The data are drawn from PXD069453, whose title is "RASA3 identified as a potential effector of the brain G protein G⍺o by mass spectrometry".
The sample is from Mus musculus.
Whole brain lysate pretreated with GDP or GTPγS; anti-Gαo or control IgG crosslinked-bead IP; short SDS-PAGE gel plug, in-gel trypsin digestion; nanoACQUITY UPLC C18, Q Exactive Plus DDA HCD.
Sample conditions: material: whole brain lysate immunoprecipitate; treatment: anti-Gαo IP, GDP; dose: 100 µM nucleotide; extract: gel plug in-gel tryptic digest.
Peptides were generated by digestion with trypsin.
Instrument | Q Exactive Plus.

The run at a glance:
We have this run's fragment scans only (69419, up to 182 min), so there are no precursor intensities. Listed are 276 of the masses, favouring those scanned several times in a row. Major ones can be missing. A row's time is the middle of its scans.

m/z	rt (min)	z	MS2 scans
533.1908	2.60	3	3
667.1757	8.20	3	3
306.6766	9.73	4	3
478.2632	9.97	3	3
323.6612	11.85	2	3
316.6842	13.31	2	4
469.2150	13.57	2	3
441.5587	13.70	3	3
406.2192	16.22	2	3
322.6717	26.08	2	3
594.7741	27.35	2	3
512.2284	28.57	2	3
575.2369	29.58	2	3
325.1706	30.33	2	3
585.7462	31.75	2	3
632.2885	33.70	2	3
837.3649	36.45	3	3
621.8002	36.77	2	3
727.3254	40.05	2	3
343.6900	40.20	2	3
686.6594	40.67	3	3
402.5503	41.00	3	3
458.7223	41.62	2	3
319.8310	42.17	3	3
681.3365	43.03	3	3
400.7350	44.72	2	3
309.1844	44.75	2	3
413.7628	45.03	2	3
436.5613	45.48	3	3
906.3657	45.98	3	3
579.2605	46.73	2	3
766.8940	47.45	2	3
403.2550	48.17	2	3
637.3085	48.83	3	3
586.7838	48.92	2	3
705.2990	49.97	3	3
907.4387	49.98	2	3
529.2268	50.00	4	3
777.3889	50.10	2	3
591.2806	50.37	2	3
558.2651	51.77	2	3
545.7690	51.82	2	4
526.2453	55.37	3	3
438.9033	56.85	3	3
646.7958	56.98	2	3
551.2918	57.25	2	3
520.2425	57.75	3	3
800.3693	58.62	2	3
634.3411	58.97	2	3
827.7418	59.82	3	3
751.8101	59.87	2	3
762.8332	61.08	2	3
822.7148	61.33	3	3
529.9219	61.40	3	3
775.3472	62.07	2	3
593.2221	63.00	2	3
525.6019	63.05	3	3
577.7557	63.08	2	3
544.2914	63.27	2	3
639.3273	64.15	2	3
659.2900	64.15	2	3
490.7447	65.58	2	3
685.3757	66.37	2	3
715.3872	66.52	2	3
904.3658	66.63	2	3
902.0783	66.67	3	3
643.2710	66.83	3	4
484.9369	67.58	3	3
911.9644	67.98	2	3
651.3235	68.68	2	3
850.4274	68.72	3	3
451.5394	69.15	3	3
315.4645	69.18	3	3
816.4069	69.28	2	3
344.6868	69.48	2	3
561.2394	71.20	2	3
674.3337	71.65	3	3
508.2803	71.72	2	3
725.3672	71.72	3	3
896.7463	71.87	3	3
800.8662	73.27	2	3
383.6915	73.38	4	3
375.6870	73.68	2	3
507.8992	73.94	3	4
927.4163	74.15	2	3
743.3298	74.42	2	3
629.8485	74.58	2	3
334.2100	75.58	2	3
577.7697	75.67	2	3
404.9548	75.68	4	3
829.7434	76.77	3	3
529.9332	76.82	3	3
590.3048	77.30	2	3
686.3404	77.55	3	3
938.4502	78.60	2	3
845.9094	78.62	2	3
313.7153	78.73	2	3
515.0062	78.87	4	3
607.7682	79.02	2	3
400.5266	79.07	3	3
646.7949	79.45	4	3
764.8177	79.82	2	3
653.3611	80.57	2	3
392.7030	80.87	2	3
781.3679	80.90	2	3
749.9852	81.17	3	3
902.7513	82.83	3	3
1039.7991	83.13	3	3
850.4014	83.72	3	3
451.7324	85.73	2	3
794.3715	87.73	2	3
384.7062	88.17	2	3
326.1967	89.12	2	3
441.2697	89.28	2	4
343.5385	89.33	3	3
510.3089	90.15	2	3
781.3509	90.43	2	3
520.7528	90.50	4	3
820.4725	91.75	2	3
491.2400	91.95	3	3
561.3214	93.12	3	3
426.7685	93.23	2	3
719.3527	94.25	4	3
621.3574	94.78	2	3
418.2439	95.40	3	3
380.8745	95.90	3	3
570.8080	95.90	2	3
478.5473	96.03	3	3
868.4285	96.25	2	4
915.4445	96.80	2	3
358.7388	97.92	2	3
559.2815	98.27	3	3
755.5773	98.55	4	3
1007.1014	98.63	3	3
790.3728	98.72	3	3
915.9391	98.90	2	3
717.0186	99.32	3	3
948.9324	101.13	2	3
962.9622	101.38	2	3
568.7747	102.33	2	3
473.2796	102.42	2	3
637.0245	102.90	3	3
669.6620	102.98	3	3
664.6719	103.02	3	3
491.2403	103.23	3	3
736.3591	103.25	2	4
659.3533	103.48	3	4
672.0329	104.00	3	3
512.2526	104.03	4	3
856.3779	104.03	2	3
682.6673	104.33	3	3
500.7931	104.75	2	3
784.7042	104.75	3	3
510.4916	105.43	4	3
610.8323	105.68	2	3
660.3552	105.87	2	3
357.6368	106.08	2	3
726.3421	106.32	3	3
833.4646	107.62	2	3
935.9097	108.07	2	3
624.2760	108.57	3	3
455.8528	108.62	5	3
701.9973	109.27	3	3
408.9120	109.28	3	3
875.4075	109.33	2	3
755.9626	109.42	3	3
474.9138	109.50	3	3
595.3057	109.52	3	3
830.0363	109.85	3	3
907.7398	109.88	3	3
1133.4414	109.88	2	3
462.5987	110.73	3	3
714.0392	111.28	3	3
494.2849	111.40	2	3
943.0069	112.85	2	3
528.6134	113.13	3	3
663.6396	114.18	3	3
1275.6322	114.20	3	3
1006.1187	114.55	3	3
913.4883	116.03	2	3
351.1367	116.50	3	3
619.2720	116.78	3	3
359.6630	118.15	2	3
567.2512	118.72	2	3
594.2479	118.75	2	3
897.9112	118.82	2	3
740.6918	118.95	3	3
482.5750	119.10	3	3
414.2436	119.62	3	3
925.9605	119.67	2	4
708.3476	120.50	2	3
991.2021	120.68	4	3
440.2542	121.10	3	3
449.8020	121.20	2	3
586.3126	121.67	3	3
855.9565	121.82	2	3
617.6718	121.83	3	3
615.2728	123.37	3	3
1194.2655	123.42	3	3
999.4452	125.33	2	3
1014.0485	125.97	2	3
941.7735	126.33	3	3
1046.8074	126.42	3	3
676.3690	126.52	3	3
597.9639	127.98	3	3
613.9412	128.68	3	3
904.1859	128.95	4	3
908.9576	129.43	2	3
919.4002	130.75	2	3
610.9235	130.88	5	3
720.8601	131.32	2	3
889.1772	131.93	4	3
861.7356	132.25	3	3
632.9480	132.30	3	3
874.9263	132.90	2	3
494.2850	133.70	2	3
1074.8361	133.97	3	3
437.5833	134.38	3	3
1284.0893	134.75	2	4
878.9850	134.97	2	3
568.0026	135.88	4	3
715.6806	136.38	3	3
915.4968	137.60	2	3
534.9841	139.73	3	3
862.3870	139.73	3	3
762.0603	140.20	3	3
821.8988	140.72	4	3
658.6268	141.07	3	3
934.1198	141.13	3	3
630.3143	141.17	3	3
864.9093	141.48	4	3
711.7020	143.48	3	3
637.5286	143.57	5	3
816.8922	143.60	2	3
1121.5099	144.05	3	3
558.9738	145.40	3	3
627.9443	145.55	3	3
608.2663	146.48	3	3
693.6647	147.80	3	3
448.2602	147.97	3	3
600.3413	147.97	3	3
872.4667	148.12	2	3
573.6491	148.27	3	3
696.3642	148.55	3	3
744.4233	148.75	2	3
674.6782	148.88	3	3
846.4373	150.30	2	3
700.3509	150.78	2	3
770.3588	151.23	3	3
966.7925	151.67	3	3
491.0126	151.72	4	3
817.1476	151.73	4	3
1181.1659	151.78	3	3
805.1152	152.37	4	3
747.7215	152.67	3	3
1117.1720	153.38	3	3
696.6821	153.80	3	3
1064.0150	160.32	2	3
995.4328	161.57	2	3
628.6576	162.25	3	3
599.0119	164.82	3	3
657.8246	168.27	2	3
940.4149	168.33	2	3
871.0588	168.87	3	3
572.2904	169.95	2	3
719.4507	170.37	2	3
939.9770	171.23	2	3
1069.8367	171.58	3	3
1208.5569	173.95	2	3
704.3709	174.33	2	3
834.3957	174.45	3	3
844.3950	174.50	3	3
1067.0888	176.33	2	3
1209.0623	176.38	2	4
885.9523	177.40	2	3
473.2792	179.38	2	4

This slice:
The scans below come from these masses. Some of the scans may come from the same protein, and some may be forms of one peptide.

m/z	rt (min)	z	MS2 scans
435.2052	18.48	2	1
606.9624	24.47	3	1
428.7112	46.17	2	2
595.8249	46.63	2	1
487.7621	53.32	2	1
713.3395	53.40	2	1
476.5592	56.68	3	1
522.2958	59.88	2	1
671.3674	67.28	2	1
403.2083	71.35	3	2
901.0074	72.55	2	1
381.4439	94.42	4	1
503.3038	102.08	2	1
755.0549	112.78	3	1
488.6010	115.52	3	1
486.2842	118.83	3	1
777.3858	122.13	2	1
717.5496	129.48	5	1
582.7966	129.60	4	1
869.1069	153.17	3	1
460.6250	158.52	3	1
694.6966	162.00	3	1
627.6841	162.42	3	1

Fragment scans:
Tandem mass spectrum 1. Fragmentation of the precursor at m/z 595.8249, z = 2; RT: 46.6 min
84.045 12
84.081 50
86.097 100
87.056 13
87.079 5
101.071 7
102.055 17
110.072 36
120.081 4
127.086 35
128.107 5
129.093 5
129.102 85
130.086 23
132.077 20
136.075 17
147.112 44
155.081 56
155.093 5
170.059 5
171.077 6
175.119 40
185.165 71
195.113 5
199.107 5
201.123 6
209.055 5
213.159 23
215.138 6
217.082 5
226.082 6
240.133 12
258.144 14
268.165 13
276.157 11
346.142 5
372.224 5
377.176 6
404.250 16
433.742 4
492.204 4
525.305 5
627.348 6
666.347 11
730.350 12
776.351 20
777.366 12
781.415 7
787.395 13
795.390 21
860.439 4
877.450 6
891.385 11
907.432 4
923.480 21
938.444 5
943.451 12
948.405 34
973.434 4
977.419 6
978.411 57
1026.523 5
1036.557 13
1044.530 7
Annotation:
mz,ion
147.11,y1
276.16,y2
404.25,y3
666.35,y5
795.39,y6
923.48,y7
1036.56,y8
155.08,b2
268.17,b3
525.31,b5
787.40,b7
1044.53,b9
129.10,y1-H2O
130.09,y1-NH3
258.14,y2-H2O
777.37,y6-H2O
1026.52,b9-H2O
127.09,a2
84.05,imm. E-H2O
84.08,imm. K-NH3
86.10,imm. L/I
102.06,imm. E
120.08,imm. F
Proposed peptide: GPLKEFDKEK (secure)

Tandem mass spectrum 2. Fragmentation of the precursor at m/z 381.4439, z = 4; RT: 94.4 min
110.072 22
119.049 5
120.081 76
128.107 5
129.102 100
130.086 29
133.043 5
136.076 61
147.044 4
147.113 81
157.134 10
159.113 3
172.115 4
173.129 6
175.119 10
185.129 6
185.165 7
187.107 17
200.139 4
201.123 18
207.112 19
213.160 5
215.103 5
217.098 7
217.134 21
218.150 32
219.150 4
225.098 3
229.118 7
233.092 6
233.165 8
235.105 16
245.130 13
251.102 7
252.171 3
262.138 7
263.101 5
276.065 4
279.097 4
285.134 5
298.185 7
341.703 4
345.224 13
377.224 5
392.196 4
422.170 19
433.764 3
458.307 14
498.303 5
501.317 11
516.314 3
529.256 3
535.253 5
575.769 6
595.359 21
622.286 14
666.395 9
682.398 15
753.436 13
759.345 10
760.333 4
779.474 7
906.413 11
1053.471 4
Annotation:
mz,ion
147.11,y1
262.14,y2
422.17,y3
535.25,y4
622.29,y5
759.35,y6
906.41,y7
1053.47,y8
575.77,y9^2
245.13,b2
129.10,y1-H2O
130.09,y1-NH3
217.13,a2
392.20,int PFF
529.26,int PFFH
110.07,imm. H
120.08,imm. F
133.04,imm. C(cam)
Proposed peptide: MIKPFFHSLC(cam)DK (secure)

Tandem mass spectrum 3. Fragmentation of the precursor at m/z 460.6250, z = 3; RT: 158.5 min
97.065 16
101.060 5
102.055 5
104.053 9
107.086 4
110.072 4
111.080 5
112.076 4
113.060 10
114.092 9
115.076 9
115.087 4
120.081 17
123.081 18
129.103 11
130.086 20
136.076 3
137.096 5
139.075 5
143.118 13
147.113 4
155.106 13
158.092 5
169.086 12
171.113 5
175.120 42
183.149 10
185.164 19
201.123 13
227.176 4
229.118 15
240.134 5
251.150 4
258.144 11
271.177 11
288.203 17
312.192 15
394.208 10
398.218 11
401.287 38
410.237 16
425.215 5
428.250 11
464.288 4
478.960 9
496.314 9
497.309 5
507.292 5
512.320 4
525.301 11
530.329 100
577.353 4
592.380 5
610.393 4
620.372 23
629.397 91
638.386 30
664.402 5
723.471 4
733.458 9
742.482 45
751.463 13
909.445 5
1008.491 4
Annotation:
mz,ion
175.12,y1
288.20,y2
401.29,y3
530.33,y4
629.40,y5
742.48,y6
258.14,b2
428.25,b4
525.30,b5
638.39,b6
751.46,b7
158.09,y1-NH3
271.18,y2-NH3
512.32,y4-H2O
240.13,b2-H2O
410.24,b4-H2O
507.29,b5-H2O
620.37,b6-H2O
733.46,b7-H2O
102.06,a1
497.31,a5
610.39,a6
723.47,a7
143.12,int GL-CO
171.11,int GL
201.12,int VE-CO
227.18,int IL
229.12,int VE
Proposed peptide: EKGLPILVELLR (secure)

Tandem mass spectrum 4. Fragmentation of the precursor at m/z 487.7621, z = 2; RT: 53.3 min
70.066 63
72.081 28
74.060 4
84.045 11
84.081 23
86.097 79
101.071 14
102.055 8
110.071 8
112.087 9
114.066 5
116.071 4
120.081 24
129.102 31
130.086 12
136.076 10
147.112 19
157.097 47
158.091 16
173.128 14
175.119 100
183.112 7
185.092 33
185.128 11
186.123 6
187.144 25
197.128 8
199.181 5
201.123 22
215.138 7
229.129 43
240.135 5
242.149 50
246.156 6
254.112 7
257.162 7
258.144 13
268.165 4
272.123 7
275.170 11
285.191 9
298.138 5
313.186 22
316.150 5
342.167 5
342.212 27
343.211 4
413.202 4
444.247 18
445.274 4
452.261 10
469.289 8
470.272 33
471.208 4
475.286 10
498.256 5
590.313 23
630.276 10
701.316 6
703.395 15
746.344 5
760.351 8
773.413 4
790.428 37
Annotation:
mz,ion
147.11,y1
275.17,y2
475.29,y4
590.31,y5
703.40,y6
790.43,y7
444.25,y8^2
185.09,b2
272.12,b3
129.10,y1-H2O
130.09,y1-NH3
257.16,y2-H2O
258.14,y2-NH3
254.11,b3-H2O
157.10,a2
298.14,int SID-H2O
316.15,int SID
413.20,int PSID
70.07,imm. P
84.05,imm. Q-NH3
84.08,imm. K-NH3
86.10,imm. L/I
101.07,imm. Q
Proposed peptide: SPSIDSIQK (secure)

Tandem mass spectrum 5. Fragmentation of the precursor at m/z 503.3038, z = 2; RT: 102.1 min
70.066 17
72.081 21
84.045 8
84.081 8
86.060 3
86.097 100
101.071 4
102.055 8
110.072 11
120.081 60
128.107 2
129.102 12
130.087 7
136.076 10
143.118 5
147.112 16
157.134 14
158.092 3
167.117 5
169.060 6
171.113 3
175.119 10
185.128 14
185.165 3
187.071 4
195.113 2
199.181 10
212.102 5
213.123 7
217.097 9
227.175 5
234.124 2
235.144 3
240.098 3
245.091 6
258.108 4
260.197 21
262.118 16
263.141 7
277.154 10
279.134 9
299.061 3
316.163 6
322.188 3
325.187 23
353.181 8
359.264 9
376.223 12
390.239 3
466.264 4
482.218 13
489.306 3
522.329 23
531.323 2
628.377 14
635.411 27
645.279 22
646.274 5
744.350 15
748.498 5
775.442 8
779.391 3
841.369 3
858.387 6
Annotation:
mz,ion
147.11,y1
260.20,y2
359.26,y3
522.33,y4
635.41,y5
748.50,y6
187.07,b2
258.11,b3
129.10,y1-H2O
130.09,y1-NH3
169.06,b2-H2O
240.10,b3-H2O
353.18,b4-H2O
466.26,b5-H2O
102.06,a1
376.22,int IYV
390.24,int IIY
489.31,int IIYV
72.08,imm. V
84.05,imm. E-H2O
84.08,imm. K-NH3
86.10,imm. L/I
136.08,imm. Y
Proposed peptide: EGAIIYVIK (secure)

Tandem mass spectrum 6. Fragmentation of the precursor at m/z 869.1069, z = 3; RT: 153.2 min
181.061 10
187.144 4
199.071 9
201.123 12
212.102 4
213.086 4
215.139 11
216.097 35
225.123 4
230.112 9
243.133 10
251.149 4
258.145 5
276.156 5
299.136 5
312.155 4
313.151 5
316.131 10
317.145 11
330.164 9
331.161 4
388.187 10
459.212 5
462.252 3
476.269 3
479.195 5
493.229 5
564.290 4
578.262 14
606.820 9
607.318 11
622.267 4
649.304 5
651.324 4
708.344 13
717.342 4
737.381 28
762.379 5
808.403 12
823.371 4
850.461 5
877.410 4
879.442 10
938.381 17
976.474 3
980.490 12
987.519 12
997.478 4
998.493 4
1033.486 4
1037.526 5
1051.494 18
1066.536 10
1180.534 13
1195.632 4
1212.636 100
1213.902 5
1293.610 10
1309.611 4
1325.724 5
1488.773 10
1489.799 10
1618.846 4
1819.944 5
Annotation:
mz,ion
276.16,y2
462.25,y4
737.38,y7
850.46,y8
987.52,y9
1212.64,y11
606.82,y11^2
1325.72,y12
1488.77,y13
1195.63,y21^2
216.10,b2
317.15,b3
258.15,y2-H2O
199.07,b2-NH3
299.14,b3-H2O
187.14,int TL-CO
201.12,int SL
212.10,int QT-H2O
215.14,int TL
225.12,int LE-H2O
230.11,int QT
243.13,int LE
251.15,int HI
312.16,int LES-H2O
313.15,int TQT-H2O
330.16,int LES
331.16,int TQT
493.23,int SLEY
607.32,y11^2+i
Proposed peptide: SQTQTLESLEYIPQHIGAFSVEK (probable)

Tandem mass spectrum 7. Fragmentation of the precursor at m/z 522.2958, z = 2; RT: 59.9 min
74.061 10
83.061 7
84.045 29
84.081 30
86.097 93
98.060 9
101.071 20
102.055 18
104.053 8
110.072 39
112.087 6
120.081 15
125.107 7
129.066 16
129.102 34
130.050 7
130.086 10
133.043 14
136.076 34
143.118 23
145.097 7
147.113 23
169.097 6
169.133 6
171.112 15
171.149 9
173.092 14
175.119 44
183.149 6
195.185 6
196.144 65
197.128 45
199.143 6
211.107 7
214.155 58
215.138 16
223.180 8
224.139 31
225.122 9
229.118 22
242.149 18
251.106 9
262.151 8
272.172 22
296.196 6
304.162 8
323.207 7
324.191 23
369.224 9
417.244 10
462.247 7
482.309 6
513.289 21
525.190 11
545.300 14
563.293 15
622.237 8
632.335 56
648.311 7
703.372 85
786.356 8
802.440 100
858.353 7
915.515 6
Annotation:
mz,ion
175.12,y1
304.16,y2
417.24,y3
545.30,y4
632.34,y5
703.37,y6
802.44,y7
915.52,y8
242.15,b2
224.14,b2-H2O
225.12,b2-NH3
323.21,b3-H2O
324.19,b3-NH3
101.07,a1
214.16,a2
513.29,precursor-H2O^2
143.12,int VA-CO
171.11,int VA
84.05,imm. E-H2O
86.10,imm. L/I
102.06,imm. E
112.09,imm. R-NH3
Proposed peptide: QIVASQLER (secure)

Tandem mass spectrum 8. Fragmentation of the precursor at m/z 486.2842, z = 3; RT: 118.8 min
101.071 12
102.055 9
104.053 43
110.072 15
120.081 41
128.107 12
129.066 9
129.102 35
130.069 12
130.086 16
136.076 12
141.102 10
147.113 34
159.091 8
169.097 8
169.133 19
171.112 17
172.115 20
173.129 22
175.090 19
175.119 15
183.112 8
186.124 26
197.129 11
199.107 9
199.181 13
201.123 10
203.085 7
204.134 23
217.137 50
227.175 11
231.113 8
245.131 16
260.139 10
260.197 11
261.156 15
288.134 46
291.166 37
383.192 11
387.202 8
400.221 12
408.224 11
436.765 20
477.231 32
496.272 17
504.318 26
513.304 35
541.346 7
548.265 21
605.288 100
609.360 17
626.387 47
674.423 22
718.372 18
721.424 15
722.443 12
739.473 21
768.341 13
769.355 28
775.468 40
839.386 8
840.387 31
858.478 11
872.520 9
Annotation:
mz,ion
147.11,y1
204.13,y2
291.17,y3
477.23,y5
548.27,y6
605.29,y7
718.37,y8
400.22,b3
513.30,b4
626.39,b5
739.47,b6
129.10,y1-H2O
130.09,y1-NH3
186.12,y2-H2O
383.19,b3-NH3
496.27,b4-NH3
609.36,b5-NH3
722.44,b6-NH3
102.06,imm. E
Proposed peptide: (carb)-EVKLLLLGAGESGK (probable)

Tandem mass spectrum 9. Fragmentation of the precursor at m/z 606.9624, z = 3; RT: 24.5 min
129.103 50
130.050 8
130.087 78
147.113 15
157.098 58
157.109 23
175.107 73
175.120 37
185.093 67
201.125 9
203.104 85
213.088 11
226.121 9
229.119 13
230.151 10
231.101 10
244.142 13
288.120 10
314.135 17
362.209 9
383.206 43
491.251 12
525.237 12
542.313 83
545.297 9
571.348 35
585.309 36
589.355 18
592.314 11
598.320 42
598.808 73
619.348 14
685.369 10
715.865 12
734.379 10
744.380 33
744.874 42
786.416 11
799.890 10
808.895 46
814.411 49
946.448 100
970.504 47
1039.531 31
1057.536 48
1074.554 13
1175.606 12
Annotation:
mz,ion
147.11,y1
362.21,y3
491.25,y4
619.35,y5
734.38,y6
946.45,y8
1074.55,y9
1175.61,y10
715.87,y13^2
744.38,y14^2
808.90,y15^2
203.10,b2
970.50,b10
129.10,y1-H2O
130.09,y1-NH3
1057.54,y9-NH3
799.89,y15-H2O^2
185.09,b2-H2O
314.14,b3-H2O
175.11,a2
213.09,int PD
230.15,int TK
231.10,int TE
288.12,int TEG
744.87,y14^2+i
Proposed peptide: TTEGPSATKPDDKEQSK (secure)

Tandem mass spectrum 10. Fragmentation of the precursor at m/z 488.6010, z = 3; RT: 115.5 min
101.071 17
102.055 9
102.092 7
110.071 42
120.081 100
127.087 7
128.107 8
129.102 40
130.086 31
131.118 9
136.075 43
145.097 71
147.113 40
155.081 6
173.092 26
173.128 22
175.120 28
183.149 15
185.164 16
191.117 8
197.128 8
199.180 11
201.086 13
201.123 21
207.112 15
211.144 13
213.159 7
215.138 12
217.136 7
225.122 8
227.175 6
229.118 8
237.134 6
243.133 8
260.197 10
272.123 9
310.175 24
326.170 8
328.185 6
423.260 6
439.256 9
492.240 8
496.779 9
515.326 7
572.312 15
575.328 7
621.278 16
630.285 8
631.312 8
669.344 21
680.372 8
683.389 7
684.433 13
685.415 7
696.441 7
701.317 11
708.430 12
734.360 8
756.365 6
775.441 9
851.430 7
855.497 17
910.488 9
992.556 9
Annotation:
mz,ion
147.11,y1
310.18,y2
423.26,y3
708.43,y6
855.50,y7
992.56,y8
496.78,y8^2
173.09,b2
756.37,b7
129.10,y1-H2O
130.09,y1-NH3
155.08,b2-H2O
145.10,a2
197.13,int TL-H2O
199.18,int LL-CO
201.09,int AE
215.14,int TL
227.18,int LL
237.13,int VH
272.12,int AEA
102.06,imm. E
110.07,imm. H
120.08,imm. F
136.08,imm. Y
Proposed peptide: TAEAVHFATLLYK (secure)

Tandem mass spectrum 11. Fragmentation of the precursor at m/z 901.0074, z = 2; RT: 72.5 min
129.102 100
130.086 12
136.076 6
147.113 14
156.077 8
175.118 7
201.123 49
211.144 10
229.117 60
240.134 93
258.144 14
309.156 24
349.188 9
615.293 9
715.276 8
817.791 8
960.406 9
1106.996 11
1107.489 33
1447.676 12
Annotation: -
Proposed peptide: no confident match

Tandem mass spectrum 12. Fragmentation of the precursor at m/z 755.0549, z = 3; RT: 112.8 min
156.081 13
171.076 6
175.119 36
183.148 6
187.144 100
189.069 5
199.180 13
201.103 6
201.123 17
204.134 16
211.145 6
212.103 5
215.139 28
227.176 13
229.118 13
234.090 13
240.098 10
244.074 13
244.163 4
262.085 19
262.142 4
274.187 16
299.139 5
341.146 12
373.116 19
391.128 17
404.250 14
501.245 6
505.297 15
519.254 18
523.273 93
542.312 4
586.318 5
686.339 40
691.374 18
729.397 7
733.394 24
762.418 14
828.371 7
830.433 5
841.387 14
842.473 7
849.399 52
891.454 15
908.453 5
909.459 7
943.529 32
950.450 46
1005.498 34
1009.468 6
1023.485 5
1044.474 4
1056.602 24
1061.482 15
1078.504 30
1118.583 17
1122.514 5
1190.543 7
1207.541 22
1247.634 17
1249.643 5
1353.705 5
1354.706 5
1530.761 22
Annotation:
mz,ion
175.12,y1
523.27,y4
262.14,y4^2
686.34,y5
849.40,y6
950.45,y7
1078.50,y8
1207.54,y9
1530.76,y12
215.14,b2
586.32,b6
733.39,b7
830.43,b8
943.53,b9
1056.60,b10
1061.48,y8-NH3
1190.54,y9-NH3
187.14,a2
244.16,a3
183.15,int PL-CO
199.18,int LI-CO
211.15,int PL
212.10,int PN
227.18,int LI
Proposed peptide: TLGGEKFPLIEQTYYPNHR (secure)

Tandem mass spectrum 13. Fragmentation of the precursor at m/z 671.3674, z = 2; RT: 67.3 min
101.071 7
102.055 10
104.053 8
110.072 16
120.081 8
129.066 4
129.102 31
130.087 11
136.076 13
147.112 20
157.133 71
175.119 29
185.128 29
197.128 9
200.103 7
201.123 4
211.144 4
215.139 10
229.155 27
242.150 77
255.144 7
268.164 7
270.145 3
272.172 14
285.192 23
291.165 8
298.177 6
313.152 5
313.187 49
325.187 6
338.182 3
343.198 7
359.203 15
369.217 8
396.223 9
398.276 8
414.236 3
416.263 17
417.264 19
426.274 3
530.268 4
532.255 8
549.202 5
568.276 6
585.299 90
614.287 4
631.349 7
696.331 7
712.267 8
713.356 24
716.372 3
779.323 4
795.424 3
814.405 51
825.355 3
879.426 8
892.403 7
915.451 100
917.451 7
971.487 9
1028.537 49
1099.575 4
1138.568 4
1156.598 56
Annotation: -
Proposed peptide: unassigned

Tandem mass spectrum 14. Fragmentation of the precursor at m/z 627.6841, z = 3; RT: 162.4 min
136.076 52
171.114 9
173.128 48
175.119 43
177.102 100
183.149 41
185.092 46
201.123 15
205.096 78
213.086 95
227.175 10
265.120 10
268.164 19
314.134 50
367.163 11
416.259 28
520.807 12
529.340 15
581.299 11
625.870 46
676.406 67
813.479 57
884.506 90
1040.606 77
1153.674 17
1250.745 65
Annotation:
mz,ion
175.12,y1
416.26,y3
529.34,y4
676.41,y5
813.48,y6
884.51,y7
1040.61,y9
520.81,y9^2
1153.67,y10
1250.75,y11
625.87,y11^2
205.10,b2
177.10,a2
171.11,int IG
185.09,int PD-CO
213.09,int PD
227.18,int LL
268.16,int PIG
314.13,int PDT
Proposed peptide: GFIPDTPIGVAHFLLQR (secure)

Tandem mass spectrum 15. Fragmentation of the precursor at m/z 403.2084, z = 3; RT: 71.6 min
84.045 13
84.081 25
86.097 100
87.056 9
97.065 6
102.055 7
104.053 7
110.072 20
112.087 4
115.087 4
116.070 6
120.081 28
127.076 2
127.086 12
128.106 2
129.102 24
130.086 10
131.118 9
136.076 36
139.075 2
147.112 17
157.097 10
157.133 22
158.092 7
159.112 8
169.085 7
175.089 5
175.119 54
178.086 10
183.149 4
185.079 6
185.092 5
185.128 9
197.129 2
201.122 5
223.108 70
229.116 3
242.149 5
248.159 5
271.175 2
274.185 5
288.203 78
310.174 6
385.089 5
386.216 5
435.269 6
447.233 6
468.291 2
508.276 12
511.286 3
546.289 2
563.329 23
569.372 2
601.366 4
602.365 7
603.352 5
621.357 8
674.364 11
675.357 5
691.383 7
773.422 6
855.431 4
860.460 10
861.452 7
Annotation:
mz,ion
147.11,y1
310.17,y2
447.23,y3
674.36,y5
773.42,y6
860.46,y7
129.10,y1-H2O
130.09,y1-NH3
223.11,a2
511.29,int PSVNI
84.08,imm. K-NH3
86.10,imm. L/I
87.06,imm. N
110.07,imm. H
136.08,imm. Y
Proposed peptide: SYPSVNIHYK (secure)

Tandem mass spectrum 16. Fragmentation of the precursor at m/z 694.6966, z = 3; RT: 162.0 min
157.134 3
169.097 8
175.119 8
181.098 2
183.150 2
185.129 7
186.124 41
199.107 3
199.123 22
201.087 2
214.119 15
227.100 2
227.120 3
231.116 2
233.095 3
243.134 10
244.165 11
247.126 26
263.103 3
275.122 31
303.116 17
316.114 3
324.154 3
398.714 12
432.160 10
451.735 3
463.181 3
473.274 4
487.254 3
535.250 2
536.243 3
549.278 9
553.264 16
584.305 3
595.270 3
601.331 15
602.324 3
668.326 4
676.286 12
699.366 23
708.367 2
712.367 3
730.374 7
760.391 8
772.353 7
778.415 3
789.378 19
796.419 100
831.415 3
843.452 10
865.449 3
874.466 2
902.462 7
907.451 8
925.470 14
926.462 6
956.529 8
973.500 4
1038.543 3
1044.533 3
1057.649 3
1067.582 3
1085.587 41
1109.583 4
Annotation:
mz,ion
244.17,y2
473.27,y4
699.37,y6
796.42,y7
398.71,y7^2
925.47,y8
1038.54,y9
1109.58,y10
214.12,b2
676.29,b6
789.38,b7
902.46,b8
973.50,b9
1044.53,b10
584.31,y5-H2O
778.42,y7-H2O
907.45,y8-H2O
772.35,b7-NH3
186.12,a2
874.47,a8
157.13,int AI-CO
185.13,int AI
199.11,int EP-CO
201.09,int EA
227.10,int EP
243.13,int LE
263.10,int FD
316.11,int DEA
324.15,int EPP
463.18,int FDEA
553.26,int PPETQ
Proposed peptide: NVFDEAILAALEPPETQPK (secure)

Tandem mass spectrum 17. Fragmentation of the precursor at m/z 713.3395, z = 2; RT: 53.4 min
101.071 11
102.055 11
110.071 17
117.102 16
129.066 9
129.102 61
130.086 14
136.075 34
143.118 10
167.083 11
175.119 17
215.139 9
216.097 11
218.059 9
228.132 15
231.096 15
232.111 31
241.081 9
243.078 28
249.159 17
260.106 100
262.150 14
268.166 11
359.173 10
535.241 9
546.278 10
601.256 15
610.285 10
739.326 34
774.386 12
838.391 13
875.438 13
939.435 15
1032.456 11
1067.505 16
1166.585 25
Annotation:
mz,ion
610.29,y6
739.33,y7
838.39,y8
939.44,y9
1067.51,y10
1166.59,y11
260.11,b2
359.17,b3
129.10,y1-H2O
130.09,y1-NH3
875.44,y9-CH4SO
232.11,a2
216.10,int SGA
101.07,imm. Q
102.06,imm. E
Proposed peptide: VC(cam)VQTVESGAM(ox)TK (secure)

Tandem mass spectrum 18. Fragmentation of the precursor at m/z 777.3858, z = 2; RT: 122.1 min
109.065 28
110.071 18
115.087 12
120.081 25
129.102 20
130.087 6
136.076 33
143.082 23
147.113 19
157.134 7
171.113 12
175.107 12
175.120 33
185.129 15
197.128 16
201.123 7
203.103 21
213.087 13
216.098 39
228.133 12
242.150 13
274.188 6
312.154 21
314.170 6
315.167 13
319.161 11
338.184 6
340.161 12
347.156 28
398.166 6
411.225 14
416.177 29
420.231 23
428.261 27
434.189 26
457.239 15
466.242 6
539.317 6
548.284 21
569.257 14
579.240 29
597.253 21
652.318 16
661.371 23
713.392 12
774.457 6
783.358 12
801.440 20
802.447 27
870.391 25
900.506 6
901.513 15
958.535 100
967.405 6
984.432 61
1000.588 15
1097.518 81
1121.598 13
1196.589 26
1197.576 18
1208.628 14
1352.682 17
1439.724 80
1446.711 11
Annotation:
mz,ion
175.12,y1
338.18,y2
466.24,y3
652.32,y4
783.36,y5
870.39,y6
984.43,y7
1097.52,y8
1196.59,y9
143.08,b2
457.24,b5
967.41,y7-NH3
340.16,b4-H2O
115.09,a2
315.17,int SQV
136.08,imm. Y
Proposed peptide: AASQVLNSMWQYR (probable)

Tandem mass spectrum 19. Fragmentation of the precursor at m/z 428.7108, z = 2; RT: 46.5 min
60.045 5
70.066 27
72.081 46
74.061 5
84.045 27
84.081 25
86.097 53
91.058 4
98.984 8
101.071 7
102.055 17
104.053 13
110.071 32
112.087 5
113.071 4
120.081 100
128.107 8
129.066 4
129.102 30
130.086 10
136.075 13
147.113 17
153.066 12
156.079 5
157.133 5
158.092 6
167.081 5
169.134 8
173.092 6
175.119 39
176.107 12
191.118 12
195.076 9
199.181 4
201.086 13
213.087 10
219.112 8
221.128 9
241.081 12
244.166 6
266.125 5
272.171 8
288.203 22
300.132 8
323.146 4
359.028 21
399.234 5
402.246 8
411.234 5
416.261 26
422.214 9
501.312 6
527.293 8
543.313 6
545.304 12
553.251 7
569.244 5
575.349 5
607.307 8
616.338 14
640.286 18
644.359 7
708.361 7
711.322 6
Annotation:
mz,ion
175.12,y1
288.20,y2
416.26,y3
545.30,y4
616.34,y5
241.08,b2
158.09,y1-NH3
399.23,y3-NH3
527.29,y4-H2O
102.06,a1
213.09,a2
84.05,imm. E-H2O
86.10,imm. L/I
101.07,imm. Q
112.09,imm. R-NH3
Proposed peptide: EE(-h2o)AEQIR (uncertain); alternatively E(-h2o)EAEQIR (uncertain)
The site of the modification is ambiguous.

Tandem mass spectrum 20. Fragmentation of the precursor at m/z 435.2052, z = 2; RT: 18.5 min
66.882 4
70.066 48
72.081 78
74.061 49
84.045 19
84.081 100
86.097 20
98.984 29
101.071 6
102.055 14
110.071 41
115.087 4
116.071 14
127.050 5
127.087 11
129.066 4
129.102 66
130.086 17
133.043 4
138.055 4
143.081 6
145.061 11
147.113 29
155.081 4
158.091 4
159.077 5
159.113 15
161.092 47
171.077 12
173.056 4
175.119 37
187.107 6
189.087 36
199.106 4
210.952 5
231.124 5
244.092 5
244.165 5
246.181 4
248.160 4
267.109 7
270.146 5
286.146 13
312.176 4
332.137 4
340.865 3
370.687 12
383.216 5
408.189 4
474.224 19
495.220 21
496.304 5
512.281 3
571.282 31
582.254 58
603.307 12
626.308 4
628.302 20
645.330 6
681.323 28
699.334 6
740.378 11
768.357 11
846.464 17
Annotation:
mz,ion
147.11,y1
248.16,y2
408.19,y3
495.22,y4
582.25,y5
681.32,y6
768.36,y7
189.09,b2
129.10,y1-H2O
130.09,y1-NH3
171.08,b2-H2O
270.15,b3-H2O
74.06,a1
161.09,a2
72.08,imm. V
84.08,imm. K-NH3
133.04,imm. C(cam)
Proposed peptide: TSVSSC(cam)TK (secure)

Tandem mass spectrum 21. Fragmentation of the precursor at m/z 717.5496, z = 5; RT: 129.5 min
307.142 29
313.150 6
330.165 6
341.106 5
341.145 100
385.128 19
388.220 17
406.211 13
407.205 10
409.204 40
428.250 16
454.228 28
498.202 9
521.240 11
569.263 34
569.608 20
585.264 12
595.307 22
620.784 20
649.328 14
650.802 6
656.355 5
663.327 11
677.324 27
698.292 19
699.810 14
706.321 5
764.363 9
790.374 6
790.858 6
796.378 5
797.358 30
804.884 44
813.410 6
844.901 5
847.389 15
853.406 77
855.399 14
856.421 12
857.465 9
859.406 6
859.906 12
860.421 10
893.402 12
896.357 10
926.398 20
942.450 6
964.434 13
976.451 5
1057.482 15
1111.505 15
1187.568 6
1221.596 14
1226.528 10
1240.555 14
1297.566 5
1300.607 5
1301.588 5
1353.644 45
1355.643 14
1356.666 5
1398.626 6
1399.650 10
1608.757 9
Annotation: -
Proposed peptide: unidentified

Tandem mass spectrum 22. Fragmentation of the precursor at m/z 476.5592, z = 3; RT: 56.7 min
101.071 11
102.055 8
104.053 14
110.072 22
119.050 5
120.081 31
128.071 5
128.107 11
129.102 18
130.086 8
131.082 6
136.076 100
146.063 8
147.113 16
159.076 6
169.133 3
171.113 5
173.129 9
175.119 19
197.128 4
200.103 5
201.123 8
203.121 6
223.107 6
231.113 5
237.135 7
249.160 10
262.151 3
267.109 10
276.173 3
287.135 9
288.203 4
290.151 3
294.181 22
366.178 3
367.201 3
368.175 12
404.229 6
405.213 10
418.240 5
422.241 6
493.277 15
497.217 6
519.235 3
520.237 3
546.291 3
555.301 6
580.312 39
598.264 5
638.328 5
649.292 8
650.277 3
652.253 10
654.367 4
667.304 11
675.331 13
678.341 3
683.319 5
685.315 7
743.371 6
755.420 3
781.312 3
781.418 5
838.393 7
Annotation:
mz,ion
147.11,y1
294.18,y2
422.24,y3
493.28,y4
580.31,y5
743.37,y6
231.11,b2
368.18,b3
497.22,b4
598.26,b5
129.10,y1-H2O
130.09,y1-NH3
276.17,y2-H2O
404.23,y3-H2O
405.21,y3-NH3
203.12,a2
131.08,int SA-CO
159.08,int SA
200.10,int AQ
237.14,int VH
267.11,int HE
287.14,int SAQ
366.18,int VHE
101.07,imm. Q
102.06,imm. E
104.05,imm. M
110.07,imm. H
120.08,imm. F
136.08,imm. Y
Proposed peptide: MVHETSYSAQFK (secure)

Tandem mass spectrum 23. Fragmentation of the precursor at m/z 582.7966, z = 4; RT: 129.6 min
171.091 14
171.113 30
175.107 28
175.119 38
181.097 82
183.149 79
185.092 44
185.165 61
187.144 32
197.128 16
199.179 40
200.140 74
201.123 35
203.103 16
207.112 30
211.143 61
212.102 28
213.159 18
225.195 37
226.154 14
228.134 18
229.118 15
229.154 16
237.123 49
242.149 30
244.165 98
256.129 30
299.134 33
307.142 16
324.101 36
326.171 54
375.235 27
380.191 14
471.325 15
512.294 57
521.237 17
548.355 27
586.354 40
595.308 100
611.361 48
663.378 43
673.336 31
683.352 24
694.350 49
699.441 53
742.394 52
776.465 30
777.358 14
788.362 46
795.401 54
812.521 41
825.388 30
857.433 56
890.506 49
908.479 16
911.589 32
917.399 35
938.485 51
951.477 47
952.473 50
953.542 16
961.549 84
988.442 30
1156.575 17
Annotation:
mz,ion
175.12,y1
375.24,y3
512.29,y4
611.36,y5
742.39,y6
857.43,y7
1156.58,y10
197.13,b2
694.35,b6
795.40,b7
908.48,b8
Proposed peptide: VPRPEDTLTYADLDMVHLSR (secure)

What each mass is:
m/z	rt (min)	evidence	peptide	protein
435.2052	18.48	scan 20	TSVSSC(cam)TK	Ogdhl
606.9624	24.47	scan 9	TTEGPSATKPDDKEQSK	Map6
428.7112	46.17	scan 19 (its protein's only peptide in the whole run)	EE(-h2o)AEQIR (site uncertain)	Ccdc186 (or a close relative) (rests on one peptide)
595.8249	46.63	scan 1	GPLKEFDKEK	Mlc1
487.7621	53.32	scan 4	SPSIDSIQK	Ctnnd2 (or a close relative)
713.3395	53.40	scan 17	VC(cam)VQTVESGAM(ox)TK	Idh2
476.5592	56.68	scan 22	MVHETSYSAQFK	Map6
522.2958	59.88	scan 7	QIVASQLER	Ctnnd2 (or a close relative)
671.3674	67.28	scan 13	not assigned	-
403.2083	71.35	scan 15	SYPSVNIHYK	Mapk8ip3
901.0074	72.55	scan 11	not assigned	-
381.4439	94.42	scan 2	MIKPFFHSLC(cam)DK	Txn
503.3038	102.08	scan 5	EGAIIYVIK	Abi1 (or a close relative)
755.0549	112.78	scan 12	TLGGEKFPLIEQTYYPNHR	Syn2
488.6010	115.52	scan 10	TAEAVHFATLLYK	Ank1
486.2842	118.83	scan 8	(carb)-EVKLLLLGAGESGK	Gnai1 (or a close relative)
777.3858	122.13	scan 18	AASQVLNSMWQYR	Ctnnd2
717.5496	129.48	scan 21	not assigned	-
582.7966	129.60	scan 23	VPRPEDTLTYADLDMVHLSR	Sirpa
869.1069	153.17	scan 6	SQTQTLESLEYIPQHIGAFSVEK	Als2
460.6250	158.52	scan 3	EKGLPILVELLR	Ctnnd2 (or a close relative)
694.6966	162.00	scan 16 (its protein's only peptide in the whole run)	NVFDEAILAALEPPETQPK	Cdc42 (rests on one peptide)
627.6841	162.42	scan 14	GFIPDTPIGVAHFLLQR	Iqsec3

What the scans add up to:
- Scans 3, 4, 7 and 18: 4 peptides of Catenin delta-2 (Ctnnd2, O35927). These scans cover residues 74-82, 529-537, 913-924 and 1030-1042 of its 1247 residues. 3 of the peptides could also come from a close relative.
- Scans 9 and 22: 2 peptides of Microtubule-associated protein 6 (Map6, Q7TSJ2). These scans cover residues 459-470 and 541-557 of its 906 residues.